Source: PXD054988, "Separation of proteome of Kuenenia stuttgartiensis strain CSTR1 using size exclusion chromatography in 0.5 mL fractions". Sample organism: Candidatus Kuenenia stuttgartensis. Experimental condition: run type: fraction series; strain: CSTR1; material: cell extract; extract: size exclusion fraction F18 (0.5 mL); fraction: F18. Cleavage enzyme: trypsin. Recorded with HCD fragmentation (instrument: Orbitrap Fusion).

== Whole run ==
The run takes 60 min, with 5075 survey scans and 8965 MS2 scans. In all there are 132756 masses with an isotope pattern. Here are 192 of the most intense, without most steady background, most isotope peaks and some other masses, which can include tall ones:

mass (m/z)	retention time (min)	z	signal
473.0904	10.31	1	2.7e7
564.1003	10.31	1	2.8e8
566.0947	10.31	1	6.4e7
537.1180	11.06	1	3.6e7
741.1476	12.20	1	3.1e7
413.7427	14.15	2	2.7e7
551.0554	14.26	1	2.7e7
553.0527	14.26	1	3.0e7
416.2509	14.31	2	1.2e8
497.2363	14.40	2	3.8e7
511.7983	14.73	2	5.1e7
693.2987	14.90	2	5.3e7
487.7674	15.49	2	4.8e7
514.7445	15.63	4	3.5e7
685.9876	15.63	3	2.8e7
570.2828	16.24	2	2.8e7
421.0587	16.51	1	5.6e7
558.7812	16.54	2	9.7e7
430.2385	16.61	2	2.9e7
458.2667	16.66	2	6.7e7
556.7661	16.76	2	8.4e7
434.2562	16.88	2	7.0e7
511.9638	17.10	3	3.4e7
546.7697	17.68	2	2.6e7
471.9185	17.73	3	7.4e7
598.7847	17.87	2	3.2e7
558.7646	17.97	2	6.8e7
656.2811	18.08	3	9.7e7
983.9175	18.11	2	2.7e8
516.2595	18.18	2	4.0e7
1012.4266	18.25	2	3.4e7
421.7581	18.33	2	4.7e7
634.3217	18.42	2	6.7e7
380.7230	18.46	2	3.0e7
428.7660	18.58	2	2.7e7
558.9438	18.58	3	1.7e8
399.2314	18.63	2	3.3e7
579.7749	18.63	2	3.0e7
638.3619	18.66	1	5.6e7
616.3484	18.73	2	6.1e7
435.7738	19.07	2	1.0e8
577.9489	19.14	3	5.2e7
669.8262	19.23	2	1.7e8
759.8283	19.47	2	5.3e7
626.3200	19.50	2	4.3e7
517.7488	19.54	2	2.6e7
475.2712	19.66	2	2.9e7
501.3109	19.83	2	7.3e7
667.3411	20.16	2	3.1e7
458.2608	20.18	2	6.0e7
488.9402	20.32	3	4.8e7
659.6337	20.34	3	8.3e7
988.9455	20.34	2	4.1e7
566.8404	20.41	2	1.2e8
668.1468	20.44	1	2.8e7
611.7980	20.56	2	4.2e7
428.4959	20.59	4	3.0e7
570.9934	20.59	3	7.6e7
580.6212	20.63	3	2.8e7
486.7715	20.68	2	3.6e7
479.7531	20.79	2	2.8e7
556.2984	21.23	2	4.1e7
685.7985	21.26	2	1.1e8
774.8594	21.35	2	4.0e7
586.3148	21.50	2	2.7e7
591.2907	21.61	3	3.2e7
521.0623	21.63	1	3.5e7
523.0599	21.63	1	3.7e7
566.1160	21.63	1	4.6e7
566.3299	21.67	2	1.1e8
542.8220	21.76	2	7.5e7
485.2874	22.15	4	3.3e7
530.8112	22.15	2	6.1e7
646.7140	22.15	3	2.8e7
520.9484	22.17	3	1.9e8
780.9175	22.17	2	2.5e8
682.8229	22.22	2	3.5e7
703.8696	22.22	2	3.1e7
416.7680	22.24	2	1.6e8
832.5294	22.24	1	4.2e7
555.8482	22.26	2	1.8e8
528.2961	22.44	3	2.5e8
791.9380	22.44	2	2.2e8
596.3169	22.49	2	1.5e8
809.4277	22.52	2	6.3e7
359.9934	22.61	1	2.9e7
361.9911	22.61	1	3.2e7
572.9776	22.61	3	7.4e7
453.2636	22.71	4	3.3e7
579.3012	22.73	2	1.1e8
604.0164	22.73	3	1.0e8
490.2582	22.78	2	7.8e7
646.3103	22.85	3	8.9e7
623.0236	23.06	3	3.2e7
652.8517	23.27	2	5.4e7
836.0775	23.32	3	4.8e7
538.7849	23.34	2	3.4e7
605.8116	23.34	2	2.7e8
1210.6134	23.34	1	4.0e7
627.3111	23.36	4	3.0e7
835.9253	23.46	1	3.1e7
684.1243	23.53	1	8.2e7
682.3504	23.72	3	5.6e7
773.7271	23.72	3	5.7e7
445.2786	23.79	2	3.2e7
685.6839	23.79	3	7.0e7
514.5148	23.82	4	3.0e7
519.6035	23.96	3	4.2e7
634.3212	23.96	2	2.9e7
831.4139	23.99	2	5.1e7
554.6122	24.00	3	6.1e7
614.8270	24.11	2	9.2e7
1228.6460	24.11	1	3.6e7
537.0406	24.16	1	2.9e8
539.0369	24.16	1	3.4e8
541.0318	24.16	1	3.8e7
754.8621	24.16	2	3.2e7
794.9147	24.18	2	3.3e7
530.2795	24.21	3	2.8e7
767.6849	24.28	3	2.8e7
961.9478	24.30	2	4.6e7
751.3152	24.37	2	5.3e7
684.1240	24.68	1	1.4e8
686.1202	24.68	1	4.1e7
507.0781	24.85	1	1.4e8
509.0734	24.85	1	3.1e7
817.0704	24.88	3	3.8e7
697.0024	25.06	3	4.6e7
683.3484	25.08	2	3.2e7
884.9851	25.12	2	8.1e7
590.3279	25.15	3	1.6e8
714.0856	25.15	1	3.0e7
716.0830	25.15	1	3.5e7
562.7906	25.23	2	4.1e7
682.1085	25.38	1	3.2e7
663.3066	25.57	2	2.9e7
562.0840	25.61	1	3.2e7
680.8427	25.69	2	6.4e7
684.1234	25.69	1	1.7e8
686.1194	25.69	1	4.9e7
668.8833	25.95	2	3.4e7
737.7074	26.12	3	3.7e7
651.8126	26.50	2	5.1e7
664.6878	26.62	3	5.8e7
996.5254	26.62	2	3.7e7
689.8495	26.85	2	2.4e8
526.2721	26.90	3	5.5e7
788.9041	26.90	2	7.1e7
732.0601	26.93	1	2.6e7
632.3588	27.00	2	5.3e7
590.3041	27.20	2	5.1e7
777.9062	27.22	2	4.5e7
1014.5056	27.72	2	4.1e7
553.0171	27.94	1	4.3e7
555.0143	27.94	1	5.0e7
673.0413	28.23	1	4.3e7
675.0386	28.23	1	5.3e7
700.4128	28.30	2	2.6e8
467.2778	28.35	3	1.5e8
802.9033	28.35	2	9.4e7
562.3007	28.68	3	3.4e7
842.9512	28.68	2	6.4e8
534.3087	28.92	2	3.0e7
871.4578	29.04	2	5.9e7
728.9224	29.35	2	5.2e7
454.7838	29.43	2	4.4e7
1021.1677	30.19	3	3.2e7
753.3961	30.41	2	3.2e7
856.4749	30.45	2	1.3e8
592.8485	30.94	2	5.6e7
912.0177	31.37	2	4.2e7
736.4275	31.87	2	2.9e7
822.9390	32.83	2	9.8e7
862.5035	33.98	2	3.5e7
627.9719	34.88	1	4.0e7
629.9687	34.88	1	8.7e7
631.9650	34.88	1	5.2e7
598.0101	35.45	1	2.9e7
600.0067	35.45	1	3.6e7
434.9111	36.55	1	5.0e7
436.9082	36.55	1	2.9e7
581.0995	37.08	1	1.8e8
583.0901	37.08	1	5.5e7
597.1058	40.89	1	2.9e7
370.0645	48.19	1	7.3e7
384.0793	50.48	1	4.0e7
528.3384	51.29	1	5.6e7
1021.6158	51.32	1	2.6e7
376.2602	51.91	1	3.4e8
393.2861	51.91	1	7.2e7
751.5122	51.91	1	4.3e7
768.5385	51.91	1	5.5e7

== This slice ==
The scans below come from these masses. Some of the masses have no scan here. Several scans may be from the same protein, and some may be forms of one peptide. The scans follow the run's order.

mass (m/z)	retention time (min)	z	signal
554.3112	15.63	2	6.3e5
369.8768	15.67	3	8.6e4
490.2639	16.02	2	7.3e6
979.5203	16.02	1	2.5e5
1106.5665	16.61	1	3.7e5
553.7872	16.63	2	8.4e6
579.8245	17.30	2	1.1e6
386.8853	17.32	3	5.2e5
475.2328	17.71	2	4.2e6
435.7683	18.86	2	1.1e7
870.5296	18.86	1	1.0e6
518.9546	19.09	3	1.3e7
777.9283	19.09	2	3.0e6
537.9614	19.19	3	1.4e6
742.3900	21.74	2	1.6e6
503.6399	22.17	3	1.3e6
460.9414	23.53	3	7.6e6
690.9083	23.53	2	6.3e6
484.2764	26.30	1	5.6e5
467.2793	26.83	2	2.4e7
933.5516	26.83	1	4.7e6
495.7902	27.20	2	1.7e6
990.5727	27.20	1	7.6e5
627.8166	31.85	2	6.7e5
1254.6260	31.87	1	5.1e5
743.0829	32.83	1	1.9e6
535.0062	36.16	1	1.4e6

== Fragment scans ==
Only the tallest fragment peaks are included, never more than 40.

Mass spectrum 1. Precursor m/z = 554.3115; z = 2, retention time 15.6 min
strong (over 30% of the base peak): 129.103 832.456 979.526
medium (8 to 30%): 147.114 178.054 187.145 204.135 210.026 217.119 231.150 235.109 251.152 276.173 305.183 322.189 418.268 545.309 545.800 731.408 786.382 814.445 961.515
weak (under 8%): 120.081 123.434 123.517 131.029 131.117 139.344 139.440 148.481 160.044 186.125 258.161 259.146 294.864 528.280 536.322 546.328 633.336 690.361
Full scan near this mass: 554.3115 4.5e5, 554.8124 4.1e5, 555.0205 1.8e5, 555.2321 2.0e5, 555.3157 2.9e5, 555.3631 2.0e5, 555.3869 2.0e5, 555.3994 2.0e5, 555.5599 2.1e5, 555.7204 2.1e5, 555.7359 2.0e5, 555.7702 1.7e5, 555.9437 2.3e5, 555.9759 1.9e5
Annotated peaks: 147.114 y1+ +K, 204.135 y2+ +G, 305.183 y3+ +T, 418.268 y4+ +L, 546.328 y5+ +Q, 731.408 y7+ +GQ, 832.456 y8+ +T, 979.526 y9+ +F, 276.173 b2+ +KF, 690.361 b6+, 961.515 b9+ +LTG, 129.103 y1-H2O+, 186.125 y2-H2O+, 814.445 y8-H2O+, 258.161 b2-H2O+, 259.146 b2-NH3+, 545.309 parent-H2O++, 545.800 parent-NH3++, 120.081 imm. F
First choice: KFTGQQLTGK - confident
From: D-3-phosphoglycerate dehydrogenase (serA, Q1PZY1, Kuenenia stuttgartiensis)

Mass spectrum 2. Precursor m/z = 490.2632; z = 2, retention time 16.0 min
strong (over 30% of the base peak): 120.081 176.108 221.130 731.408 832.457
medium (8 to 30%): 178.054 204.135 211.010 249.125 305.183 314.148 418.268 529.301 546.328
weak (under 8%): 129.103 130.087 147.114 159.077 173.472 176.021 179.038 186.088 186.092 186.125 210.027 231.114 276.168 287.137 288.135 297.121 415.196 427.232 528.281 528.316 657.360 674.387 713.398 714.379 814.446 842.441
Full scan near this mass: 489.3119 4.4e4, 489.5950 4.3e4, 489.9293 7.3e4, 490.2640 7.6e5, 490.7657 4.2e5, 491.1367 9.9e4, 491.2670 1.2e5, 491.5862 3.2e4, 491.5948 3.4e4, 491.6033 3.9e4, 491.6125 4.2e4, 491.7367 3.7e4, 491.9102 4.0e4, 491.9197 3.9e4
Against scan 1, the neutral mass is about 128.10 Da lighter. The peaks in common include scan 1's y1+, y2+, y3+, y4+, y5+, y7+ and y8+.
Annotated peaks: 147.114 y1+ +K, 204.135 y2+ +G, 305.183 y3+ +T, 418.268 y4+ +L, 546.328 y5+ +Q, 674.387 y6+ +Q, 731.408 y7+ +G, 832.457 y8+ +T, 249.125 b2+ +FT, 129.103 y1-H2O+, 130.087 y1-NH3+, 186.125 y2-H2O+, 528.316 y5-H2O+, 529.301 y5-NH3+, 657.360 y6-NH3+, 713.398 y7-H2O+, 714.379 y7-NH3+, 814.446 y8-H2O+, 231.114 b2-H2O+, 288.135 b3-H2O+, 221.130 a2+, 159.077 internal TG, 186.088 internal GQ, 287.137 internal TGQ, 314.148 internal GQQ, 415.196 internal TGQQ, 427.232 internal GQQL, 120.081 imm. F
First choice: FTGQQLTGK - confident
From: D-3-phosphoglycerate dehydrogenase (serA, Q1PZY1, Kuenenia stuttgartiensis)

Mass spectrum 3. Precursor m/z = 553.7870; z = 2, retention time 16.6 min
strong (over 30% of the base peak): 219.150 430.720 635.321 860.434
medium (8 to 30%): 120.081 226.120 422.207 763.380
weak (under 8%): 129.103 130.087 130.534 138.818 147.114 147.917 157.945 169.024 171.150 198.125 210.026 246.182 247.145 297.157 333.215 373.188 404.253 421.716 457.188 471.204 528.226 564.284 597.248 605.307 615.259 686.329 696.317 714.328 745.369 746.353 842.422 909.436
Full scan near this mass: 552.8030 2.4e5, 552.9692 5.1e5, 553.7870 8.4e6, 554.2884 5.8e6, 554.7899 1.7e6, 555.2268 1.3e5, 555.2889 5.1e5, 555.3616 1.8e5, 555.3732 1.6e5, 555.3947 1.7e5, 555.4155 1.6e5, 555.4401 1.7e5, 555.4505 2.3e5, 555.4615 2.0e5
Annotated peaks: 147.114 y1+ +K, 246.182 y2+ +V, 333.215 y3+ +S, 404.253 y4+ +A, 564.284 y5+ +C[Carbamidomethyl], 635.321 y6+ +A, 763.380 y7+ +Q, 860.434 y8+ +P, 430.720 y8++, 247.145 b2+ +FV, 129.103 y1-H2O+, 130.087 y1-NH3+, 745.369 y7-H2O+, 746.353 y7-NH3+, 373.188 y7-H2O++, 842.422 y8-H2O+, 421.716 y8-H2O++, 422.207 y8-NH3++, 219.150 a2+, 198.125 internal PQ-CO, 226.120 internal PQ, 297.157 internal PQA, 457.188 internal PQAC[Carbamidomethyl], 528.226 internal PQAC[Carbamidomethyl]A, 615.259 internal PQAC[Carbamidomethyl]AS, 120.081 imm. F
First choice: FVPQAC[Carbamidomethyl]ASVK - confident
From: D-3-phosphoglycerate dehydrogenase (serA, Q1PZY1, Kuenenia stuttgartiensis)

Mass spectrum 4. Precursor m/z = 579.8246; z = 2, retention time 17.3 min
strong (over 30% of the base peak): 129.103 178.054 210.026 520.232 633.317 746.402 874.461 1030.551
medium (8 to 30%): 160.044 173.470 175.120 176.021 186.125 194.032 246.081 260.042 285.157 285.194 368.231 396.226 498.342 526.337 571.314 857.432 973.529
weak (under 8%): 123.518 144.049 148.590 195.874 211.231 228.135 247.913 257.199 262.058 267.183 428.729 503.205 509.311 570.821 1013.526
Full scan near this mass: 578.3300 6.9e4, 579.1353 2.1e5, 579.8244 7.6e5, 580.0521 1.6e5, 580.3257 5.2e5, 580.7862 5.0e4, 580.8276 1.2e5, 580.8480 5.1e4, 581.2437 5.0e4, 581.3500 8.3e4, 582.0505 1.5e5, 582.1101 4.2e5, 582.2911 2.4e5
Annotated peaks: 175.120 y1+ +R, 520.232 y4+ +NC[Carbamidomethyl]A, 633.317 y5+ +I, 746.402 y6+ +I, 874.461 y7+ +Q, 973.529 y8+ +V, 1030.551 y9+ +G, 186.125 b2+ +KG, 285.194 b3+ +V, 526.337 b5+ +QI, 503.205 y4-NH3+, 857.432 y7-NH3+, 1013.526 y9-NH3+, 267.183 b3-H2O+, 396.226 b4-NH3+, 509.311 b5-NH3+, 368.231 b7-H2O++, 257.199 a3+, 498.342 a5+, 570.821 parent-H2O++, 571.314 parent-NH3++, 228.135 internal VQ, 285.157 internal GVQ
First choice: KGVQIINC[Carbamidomethyl]AR - confident
From: D-3-phosphoglycerate dehydrogenase (serA, Q1PZY1, Kuenenia stuttgartiensis)

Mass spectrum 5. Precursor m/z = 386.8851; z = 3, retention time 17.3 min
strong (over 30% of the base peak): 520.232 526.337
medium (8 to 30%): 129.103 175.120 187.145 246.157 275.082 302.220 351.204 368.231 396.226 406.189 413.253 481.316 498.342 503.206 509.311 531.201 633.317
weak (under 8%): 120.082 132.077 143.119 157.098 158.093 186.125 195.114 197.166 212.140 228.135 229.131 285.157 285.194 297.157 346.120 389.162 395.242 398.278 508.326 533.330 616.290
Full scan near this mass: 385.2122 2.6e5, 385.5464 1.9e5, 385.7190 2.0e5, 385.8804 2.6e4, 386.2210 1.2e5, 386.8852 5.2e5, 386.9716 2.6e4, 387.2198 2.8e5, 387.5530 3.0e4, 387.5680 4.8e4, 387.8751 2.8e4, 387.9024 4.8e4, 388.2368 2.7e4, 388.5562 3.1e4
The same neutral mass as scan 4, in a different charge state and at about the same time. The peaks in common include that scan's b2+, b3+, b5+, y1+, y4+ and y5+.
Annotated peaks: 175.120 y1+ +R, 246.157 y2+ +A, 406.189 y3+ +C[Carbamidomethyl], 520.232 y4+ +N, 633.317 y5+ +I, 186.125 b2+ +KG, 285.194 b3+ +V, 413.253 b4+ +Q, 526.337 b5+ +I, 158.093 y1-NH3+, 229.131 y2-NH3+, 389.162 y3-NH3+, 503.206 y4-NH3+, 616.290 y5-NH3+, 395.242 b4-H2O+, 396.226 b4-NH3+, 508.326 b5-H2O+, 509.311 b5-NH3+, 368.231 b7-H2O++, 498.342 a5+, 129.103 internal GV-CO, 157.098 internal GV, 228.135 internal VQ, 275.082 internal NC[Carbamidomethyl], 285.157 internal GVQ, 346.120 internal NC[Carbamidomethyl]A
First choice: KGVQIINC[Carbamidomethyl]AR - confident
From: D-3-phosphoglycerate dehydrogenase (serA, Q1PZY1, Kuenenia stuttgartiensis)

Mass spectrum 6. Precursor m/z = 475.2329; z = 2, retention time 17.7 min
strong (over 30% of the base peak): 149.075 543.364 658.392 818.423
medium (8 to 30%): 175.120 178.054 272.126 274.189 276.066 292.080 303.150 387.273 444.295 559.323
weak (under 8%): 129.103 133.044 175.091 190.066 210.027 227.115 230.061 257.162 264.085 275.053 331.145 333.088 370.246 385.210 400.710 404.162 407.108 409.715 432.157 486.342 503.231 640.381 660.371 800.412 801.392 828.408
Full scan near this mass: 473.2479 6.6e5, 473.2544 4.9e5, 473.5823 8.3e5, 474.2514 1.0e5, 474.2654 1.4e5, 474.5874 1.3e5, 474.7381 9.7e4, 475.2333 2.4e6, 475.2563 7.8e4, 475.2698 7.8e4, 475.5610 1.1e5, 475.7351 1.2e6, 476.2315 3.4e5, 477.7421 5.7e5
Annotated peaks: 175.120 y1+ +R, 274.189 y2+ +V, 387.273 y3+ +I, 486.342 y4+ +V, 543.364 y5+ +G, 658.392 y6+ +D, 818.423 y7+ +C[Carbamidomethyl], 409.715 y7++, 292.080 b2+ +MC[Carbamidomethyl], 407.108 b3+ +D, 257.162 y2-NH3+, 370.246 y3-NH3+, 640.381 y6-H2O+, 800.412 y7-H2O+, 801.392 y7-NH3+, 400.710 y7-H2O++, 264.085 a2+, 272.126 internal DGV, 276.066 internal C[Carbamidomethyl]D, 333.088 internal C[Carbamidomethyl]DG, 385.210 internal DGVI, 432.157 internal C[Carbamidomethyl]DGV, 133.044 imm. C(cam)
First choice: MC[Carbamidomethyl]DGVIVR - confident
From: D-3-phosphoglycerate dehydrogenase (serA, Q1PZY1, Kuenenia stuttgartiensis)

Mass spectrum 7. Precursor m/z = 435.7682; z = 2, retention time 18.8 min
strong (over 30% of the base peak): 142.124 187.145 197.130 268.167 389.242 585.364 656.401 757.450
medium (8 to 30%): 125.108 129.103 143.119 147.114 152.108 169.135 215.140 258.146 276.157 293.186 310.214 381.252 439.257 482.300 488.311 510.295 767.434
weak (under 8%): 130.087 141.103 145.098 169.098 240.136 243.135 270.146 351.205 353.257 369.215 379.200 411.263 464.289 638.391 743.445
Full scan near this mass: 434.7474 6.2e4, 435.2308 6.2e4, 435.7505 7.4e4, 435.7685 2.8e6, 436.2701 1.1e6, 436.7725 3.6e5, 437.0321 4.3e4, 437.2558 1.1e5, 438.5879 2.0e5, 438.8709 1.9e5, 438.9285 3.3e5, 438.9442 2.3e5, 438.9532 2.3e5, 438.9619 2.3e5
Annotated peaks: 147.114 y1+ +K, 276.157 y2+ +E, 389.242 y3+ +L, 488.311 y4+ +V, 585.364 y5+ +P, 293.186 y5++, 656.401 y6+ +A, 757.450 y7+ +T, 215.140 b2+ +LT, 482.300 b5+ +APV, 129.103 y1-H2O+, 130.087 y1-NH3+, 258.146 y2-H2O+, 638.391 y6-H2O+, 197.130 b2-H2O+, 268.167 b3-H2O+, 464.289 b5-H2O+, 187.145 a2+, 141.103 internal AP-CO, 169.098 internal AP, 243.135 internal LE, 270.146 internal TAP, 310.214 internal PVL, 369.215 internal TAPV, 381.252 internal APVL, 439.257 internal PVLE
First choice: LTAPVLEK - confident
From: D-3-phosphoglycerate dehydrogenase (serA, Q1PZY1, Kuenenia stuttgartiensis)

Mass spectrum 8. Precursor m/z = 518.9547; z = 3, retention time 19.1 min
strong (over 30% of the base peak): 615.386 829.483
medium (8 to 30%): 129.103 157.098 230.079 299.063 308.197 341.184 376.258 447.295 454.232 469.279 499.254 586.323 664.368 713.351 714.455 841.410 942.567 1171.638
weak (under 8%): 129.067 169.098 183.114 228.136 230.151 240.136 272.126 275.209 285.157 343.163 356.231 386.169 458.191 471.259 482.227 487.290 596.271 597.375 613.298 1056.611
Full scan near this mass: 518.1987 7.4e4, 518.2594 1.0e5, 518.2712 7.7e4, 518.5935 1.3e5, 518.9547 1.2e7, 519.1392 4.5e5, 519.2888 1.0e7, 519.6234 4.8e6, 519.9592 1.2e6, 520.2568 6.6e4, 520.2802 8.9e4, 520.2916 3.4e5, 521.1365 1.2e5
Annotated peaks: 275.209 y2+ +KK, 376.258 y3+ +T, 447.295 y4+ +A, 615.386 y6+ +PA, 308.197 y6++, 714.455 y7+ +V, 829.483 y8+ +D, 942.567 y9+ +I, 1056.611 y10+ +N, 1171.638 y11+ +D, 586.323 y11++, 664.368 y13++ +GV, 129.067 b2+ +AG, 228.136 b3+ +V, 285.157 b4+ +G, 499.254 b6+ +VD, 613.298 b7+ +N, 841.410 b9+ +ID, 129.103 y1-H2O+, 597.375 y6-H2O+, 596.271 b7-NH3+, 471.259 a6+, 157.098 internal GV, 169.098 internal PA, 230.079 internal DN, 230.151 internal TK, 240.136 internal PAA, 272.126 internal GVD, 341.184 internal PAAT, 343.163 internal DNI, 386.169 internal GVDN, 458.191 internal DNID, 469.279 internal PAATK
First choice: AGVGVDNIDVPAATKK - confident
From: D-3-phosphoglycerate dehydrogenase (serA, Q1PZY1, Kuenenia stuttgartiensis)

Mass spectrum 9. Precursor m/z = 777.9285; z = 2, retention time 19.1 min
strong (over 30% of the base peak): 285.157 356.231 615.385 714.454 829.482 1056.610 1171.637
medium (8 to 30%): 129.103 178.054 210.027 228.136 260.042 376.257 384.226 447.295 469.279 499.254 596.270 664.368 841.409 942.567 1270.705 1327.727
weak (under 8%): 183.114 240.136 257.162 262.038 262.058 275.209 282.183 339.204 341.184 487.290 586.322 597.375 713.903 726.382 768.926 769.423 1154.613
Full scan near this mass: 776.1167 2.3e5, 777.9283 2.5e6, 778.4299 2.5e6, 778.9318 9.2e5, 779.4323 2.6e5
Same neutral mass as scan 8, at another charge and at about the same time. The peaks in common include scan 8's y6+, y7+, y8+, y9+, y10+, y11+, y11++ and y13++.
Annotated peaks: 275.209 y2+ +KK, 376.257 y3+ +T, 447.295 y4+ +A, 615.385 y6+ +PA, 714.454 y7+ +V, 829.482 y8+ +D, 942.567 y9+ +I, 1056.610 y10+ +N, 1171.637 y11+ +D, 586.322 y11++, 1270.705 y12+ +V, 1327.727 y13+ +G, 664.368 y13++, 713.903 y14++ +V, 228.136 b3+ +AGV, 285.157 b4+ +G, 384.226 b5+ +V, 499.254 b6+ +D, 726.382 b8+ +NI, 841.409 b9+ +D, 129.103 y1-H2O+, 597.375 y6-H2O+, 1154.613 y11-NH3+, 596.270 b7-NH3+, 257.162 a4+, 356.231 a5+, 768.926 parent-H2O++, 769.423 parent-NH3++, 240.136 internal PAA, 339.204 internal VPAA, 341.184 internal PAAT, 469.279 internal PAATK
First choice: AGVGVDNIDVPAATKK - confident
From: D-3-phosphoglycerate dehydrogenase (serA, Q1PZY1, Kuenenia stuttgartiensis)

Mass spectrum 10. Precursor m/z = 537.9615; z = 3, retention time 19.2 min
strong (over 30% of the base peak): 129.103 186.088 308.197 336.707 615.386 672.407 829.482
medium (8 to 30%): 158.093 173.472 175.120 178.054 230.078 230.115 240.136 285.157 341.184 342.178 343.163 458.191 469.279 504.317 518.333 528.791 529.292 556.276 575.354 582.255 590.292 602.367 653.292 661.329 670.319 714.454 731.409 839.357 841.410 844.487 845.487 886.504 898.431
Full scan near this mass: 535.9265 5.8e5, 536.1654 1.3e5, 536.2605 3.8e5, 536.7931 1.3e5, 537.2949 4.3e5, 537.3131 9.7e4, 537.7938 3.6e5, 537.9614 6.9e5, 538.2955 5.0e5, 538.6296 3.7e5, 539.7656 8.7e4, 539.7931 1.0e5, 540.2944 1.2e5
Compared with scan 9, the neutral mass is about 57.02 Da heavier. Recurring here: that scan's y6+, y7+ and y8+. Shifted by that mass: scan 9's b3+ to 285.157, b4+ to 342.178, b6+ to 556.276, b9+ to 898.431.
Annotated peaks: 518.333 y5+, 615.386 y6+ +P, 308.197 y6++, 714.454 y7+ +V, 829.482 y8+ +D, 186.088 b2+ +[Carbamidomethyl]-AG, 285.157 b3+ +V, 342.178 b4+ +G, 556.276 b6+ +VD, 670.319 b7+ +N, 898.431 b9+ +ID, 129.103 y1-H2O+, 653.292 b7-NH3+, 158.093 a2+, 230.078 internal DN, 240.136 internal PAA, 341.184 internal PAAT, 343.163 internal DNI, 458.191 internal DNID, 469.279 internal PAATK
First choice: [Carbamidomethyl]-AGVGVDNIDVPAATKK - likely
From: D-3-phosphoglycerate dehydrogenase (serA, Q1PZY1, Kuenenia stuttgartiensis), if the peptide is right

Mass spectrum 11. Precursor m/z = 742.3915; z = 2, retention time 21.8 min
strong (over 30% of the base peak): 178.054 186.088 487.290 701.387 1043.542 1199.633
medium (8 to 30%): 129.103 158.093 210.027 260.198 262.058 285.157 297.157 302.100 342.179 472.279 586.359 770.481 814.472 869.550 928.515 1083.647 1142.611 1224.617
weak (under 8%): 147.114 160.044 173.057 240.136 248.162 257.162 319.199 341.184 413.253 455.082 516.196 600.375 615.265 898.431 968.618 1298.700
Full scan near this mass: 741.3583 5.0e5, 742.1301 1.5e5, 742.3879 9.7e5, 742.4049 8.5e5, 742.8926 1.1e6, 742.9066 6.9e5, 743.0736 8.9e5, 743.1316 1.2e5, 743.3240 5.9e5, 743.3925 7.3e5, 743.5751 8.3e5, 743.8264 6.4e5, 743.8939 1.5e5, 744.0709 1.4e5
Annotated peaks: 147.114 y1+ +K, 248.162 y2+ +T, 319.199 y3+ +A, 487.290 y5+ +PA, 586.359 y6+ +V, 701.387 y7+ +D, 814.472 y8+ +I, 928.515 y9+ +N, 1043.542 y10+ +D, 1142.611 y11+ +V, 1199.633 y12+ +G, 1298.700 y13+ +V, 186.088 b2+ +[Carbamidomethyl]-AG, 285.157 b3+ +V, 342.179 b4+ +G, 898.431 b9+, 129.103 y1-H2O+, 158.093 a2+, 257.162 a3+, 240.136 internal PAA, 341.184 internal PAAT
First choice: [Carbamidomethyl]-AGVGVDNIDVPAATK - likely
From: D-3-phosphoglycerate dehydrogenase (serA, Q1PZY1, Kuenenia stuttgartiensis), if the peptide is right

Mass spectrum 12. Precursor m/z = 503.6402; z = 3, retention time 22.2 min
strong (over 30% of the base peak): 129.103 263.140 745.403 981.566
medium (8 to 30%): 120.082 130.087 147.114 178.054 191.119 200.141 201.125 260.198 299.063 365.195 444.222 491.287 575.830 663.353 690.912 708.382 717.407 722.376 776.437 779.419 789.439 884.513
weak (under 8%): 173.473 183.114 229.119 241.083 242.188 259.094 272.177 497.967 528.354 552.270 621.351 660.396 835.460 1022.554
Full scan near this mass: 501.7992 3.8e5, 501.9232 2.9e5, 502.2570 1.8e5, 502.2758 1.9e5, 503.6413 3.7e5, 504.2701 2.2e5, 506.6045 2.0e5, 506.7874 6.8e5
Annotated peaks: 147.114 y1+ +K, 260.198 y2+ +I, 884.513 y8+, 981.566 y9+ +P, 491.287 y9++, 690.912 y13++, 528.354 b5+, 575.830 b11++, 129.103 y1-H2O+, 130.087 y1-NH3+, 242.188 y2-H2O+, 497.967 parent-NH3+++, 552.270 internal PPELD
First choice: KTGLKPPELDAVIK - probable
From: D-3-phosphoglycerate dehydrogenase (serA, Q1PZY1, Kuenenia stuttgartiensis)

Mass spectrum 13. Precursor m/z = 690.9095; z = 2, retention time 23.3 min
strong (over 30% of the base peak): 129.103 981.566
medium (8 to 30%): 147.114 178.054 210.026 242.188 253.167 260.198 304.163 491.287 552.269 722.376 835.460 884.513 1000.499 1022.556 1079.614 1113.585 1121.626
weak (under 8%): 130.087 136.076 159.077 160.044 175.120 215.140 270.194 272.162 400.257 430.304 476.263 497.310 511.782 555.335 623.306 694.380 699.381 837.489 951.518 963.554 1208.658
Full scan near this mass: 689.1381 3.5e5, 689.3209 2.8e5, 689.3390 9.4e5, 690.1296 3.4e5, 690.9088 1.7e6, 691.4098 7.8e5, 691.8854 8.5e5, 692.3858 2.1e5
Against scan 12, the neutral mass is about 128.09 Da lighter. Shared peaks include scan 12's y1+, y2+, y8+, y9+ and y9++. Moved by the same mass, divided by the ion's charge: scan 12's b5+ to 400.257 (b4+ here), b11++ to 511.782 (b10++ here).
Annotated peaks: 147.114 y1+ +K, 260.198 y2+ +I, 430.304 y4+ +AV, 884.513 y8+, 981.566 y9+ +P, 491.287 y9++, 555.335 y10++ +K, 159.077 b2+ +TG, 272.162 b3+ +L, 400.257 b4+ +K, 497.310 b5+ +P, 951.518 b9+, 476.263 b9++, 1022.556 b10+ +A, 511.782 b10++, 1121.626 b11+ +V, 129.103 y1-H2O+, 130.087 y1-NH3+, 242.188 y2-H2O+, 963.554 y9-H2O+, 552.269 internal PPELD, 623.306 internal PPELDA
First choice: TGLKPPELDAVIK - confident
From: D-3-phosphoglycerate dehydrogenase (serA, Q1PZY1, Kuenenia stuttgartiensis)

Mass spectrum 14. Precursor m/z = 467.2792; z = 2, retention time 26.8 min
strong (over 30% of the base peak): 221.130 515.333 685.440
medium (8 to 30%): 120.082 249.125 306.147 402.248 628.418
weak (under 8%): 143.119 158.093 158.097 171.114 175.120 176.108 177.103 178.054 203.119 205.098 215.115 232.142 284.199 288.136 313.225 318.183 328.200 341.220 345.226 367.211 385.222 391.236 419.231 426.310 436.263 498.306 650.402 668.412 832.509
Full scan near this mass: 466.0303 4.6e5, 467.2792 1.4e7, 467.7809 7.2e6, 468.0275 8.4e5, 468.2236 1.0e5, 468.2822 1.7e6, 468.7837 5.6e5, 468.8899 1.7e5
Annotated peaks: 175.120 y1+ +R, 232.142 y2+ +G, 345.226 y3+ +L, 402.248 y4+ +G, 515.333 y5+ +I, 628.418 y6+ +I, 685.440 y7+ +G, 832.509 y8+ +F, 249.125 b2+ +TF, 306.147 b3+ +G, 419.231 b4+ +I, 158.093 y1-NH3+, 215.115 y2-NH3+, 328.200 y3-NH3+, 385.222 y4-NH3+, 498.306 y5-NH3+, 668.412 y7-NH3+, 288.136 b3-H2O+, 221.130 a2+, 391.236 a4+, 143.119 internal GI-CO, 171.114 internal GI, 177.103 internal FG-CO, 205.098 internal FG, 284.199 internal GII, 318.183 internal FGI, 341.220 internal GIIG, 120.082 imm. F
First choice: TFGIIGLGR - confident
From: D-3-phosphoglycerate dehydrogenase (serA, Q1PZY1, Kuenenia stuttgartiensis)

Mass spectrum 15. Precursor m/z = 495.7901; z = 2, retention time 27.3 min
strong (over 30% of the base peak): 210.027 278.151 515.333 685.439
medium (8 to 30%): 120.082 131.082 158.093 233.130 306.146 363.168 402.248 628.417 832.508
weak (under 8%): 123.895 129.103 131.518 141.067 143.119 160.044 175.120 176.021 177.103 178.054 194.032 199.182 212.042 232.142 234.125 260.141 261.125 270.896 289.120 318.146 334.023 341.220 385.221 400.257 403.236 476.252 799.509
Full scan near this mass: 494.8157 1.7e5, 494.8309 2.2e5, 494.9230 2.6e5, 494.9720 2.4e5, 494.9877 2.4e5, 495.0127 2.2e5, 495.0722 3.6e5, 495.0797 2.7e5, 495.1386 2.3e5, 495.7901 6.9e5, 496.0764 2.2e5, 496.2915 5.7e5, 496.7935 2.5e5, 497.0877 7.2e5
Compared with scan 14, this peptide measures about 57.02 Da heavier. Recurring here: that scan's y1+, y2+, y4+, y5+, y6+, y7+ and y8+. Moved by the same mass: that scan's b2+ to 306.146, b3+ to 363.168, b4+ to 476.252.
Annotated peaks: 175.120 y1+ +R, 232.142 y2+ +G, 402.248 y4+ +GL, 515.333 y5+ +I, 628.417 y6+ +I, 685.439 y7+ +G, 832.508 y8+ +F, 306.146 b2+ +[Carbamidomethyl]-TF, 363.168 b3+ +G, 476.252 b4+ +I, 158.093 y1-NH3+, 385.221 y4-NH3+, 131.082 a1+, 278.151 a2+, 341.220 internal GIIG, 120.082 imm. F
First choice: [Carbamidomethyl]-TFGIIGLGR - probable
From: D-3-phosphoglycerate dehydrogenase (serA, Q1PZY1, Kuenenia stuttgartiensis)

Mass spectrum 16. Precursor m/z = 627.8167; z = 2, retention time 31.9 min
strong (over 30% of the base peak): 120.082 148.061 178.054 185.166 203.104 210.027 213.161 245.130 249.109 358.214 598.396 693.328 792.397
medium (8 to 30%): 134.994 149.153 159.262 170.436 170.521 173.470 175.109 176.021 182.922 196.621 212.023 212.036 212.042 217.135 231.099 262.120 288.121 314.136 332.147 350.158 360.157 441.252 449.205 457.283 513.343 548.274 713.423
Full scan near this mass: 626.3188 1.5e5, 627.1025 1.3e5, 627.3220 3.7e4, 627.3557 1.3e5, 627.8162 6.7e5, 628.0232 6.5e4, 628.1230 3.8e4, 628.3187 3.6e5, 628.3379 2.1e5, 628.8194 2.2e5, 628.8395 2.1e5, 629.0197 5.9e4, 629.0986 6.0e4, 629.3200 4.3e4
Annotated peaks: 148.061 y1+ +E, 249.109 y2+ +T, 350.158 y3+ +T, 213.161 b2+ +VI, 548.274 b5+ +GYD, 792.397 b7+ +PF, 231.099 y2-H2O+, 332.147 y3-H2O+, 185.166 a2+, 358.214 internal PFI, 360.157 internal DPF, 449.205 internal IGYD, 120.082 imm. F
First choice: VIGYDPFITTE - confident
From: D-3-phosphoglycerate dehydrogenase (serA, Q1PZY1, Kuenenia stuttgartiensis)

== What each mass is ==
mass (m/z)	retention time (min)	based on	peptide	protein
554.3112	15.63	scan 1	KFTGQQLTGK	serA
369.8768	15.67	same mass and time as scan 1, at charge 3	KFTGQQLTGK	serA
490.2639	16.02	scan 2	FTGQQLTGK	serA
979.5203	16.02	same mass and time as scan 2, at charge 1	FTGQQLTGK	serA
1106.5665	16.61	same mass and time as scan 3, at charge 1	FVPQAC[Carbamidomethyl]ASVK	serA
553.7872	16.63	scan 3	FVPQAC[Carbamidomethyl]ASVK	serA
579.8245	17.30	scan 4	KGVQIINC[Carbamidomethyl]AR	serA
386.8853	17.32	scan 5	KGVQIINC[Carbamidomethyl]AR	serA
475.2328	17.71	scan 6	MC[Carbamidomethyl]DGVIVR	serA
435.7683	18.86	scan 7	LTAPVLEK	serA
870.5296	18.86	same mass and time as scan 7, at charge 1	LTAPVLEK	serA
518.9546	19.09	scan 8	AGVGVDNIDVPAATKK	serA
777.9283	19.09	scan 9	AGVGVDNIDVPAATKK	serA
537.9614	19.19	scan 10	[Carbamidomethyl]-AGVGVDNIDVPAATKK (uncertain)	serA, if the peptide is right
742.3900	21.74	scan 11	[Carbamidomethyl]-AGVGVDNIDVPAATK (uncertain)	serA, if the peptide is right
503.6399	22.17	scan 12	KTGLKPPELDAVIK	serA
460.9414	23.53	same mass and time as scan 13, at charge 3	TGLKPPELDAVIK	serA
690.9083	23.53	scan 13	TGLKPPELDAVIK	serA
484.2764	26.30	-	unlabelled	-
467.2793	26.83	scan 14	TFGIIGLGR	serA
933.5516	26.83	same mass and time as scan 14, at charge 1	TFGIIGLGR	serA
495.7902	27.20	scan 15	[Carbamidomethyl]-TFGIIGLGR	serA
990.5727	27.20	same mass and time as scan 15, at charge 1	[Carbamidomethyl]-TFGIIGLGR	serA
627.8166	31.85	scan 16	VIGYDPFITTE	serA
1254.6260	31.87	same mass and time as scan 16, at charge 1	VIGYDPFITTE	serA
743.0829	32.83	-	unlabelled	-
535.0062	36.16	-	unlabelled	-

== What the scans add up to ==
- Scans 1, 2, 3, 4, 5, 6, 7, 8, 9, 12, 13, 14, 15 and 16: 11 peptides of D-3-phosphoglycerate dehydrogenase (serA, Q1PZY1, Kuenenia stuttgartiensis). These scans cover residues 36-57, 62-69, 79-94, 123-132, 140-158, 174-184 and 231-240 of its 535 residues. Scans 10 and 11 may belong here too.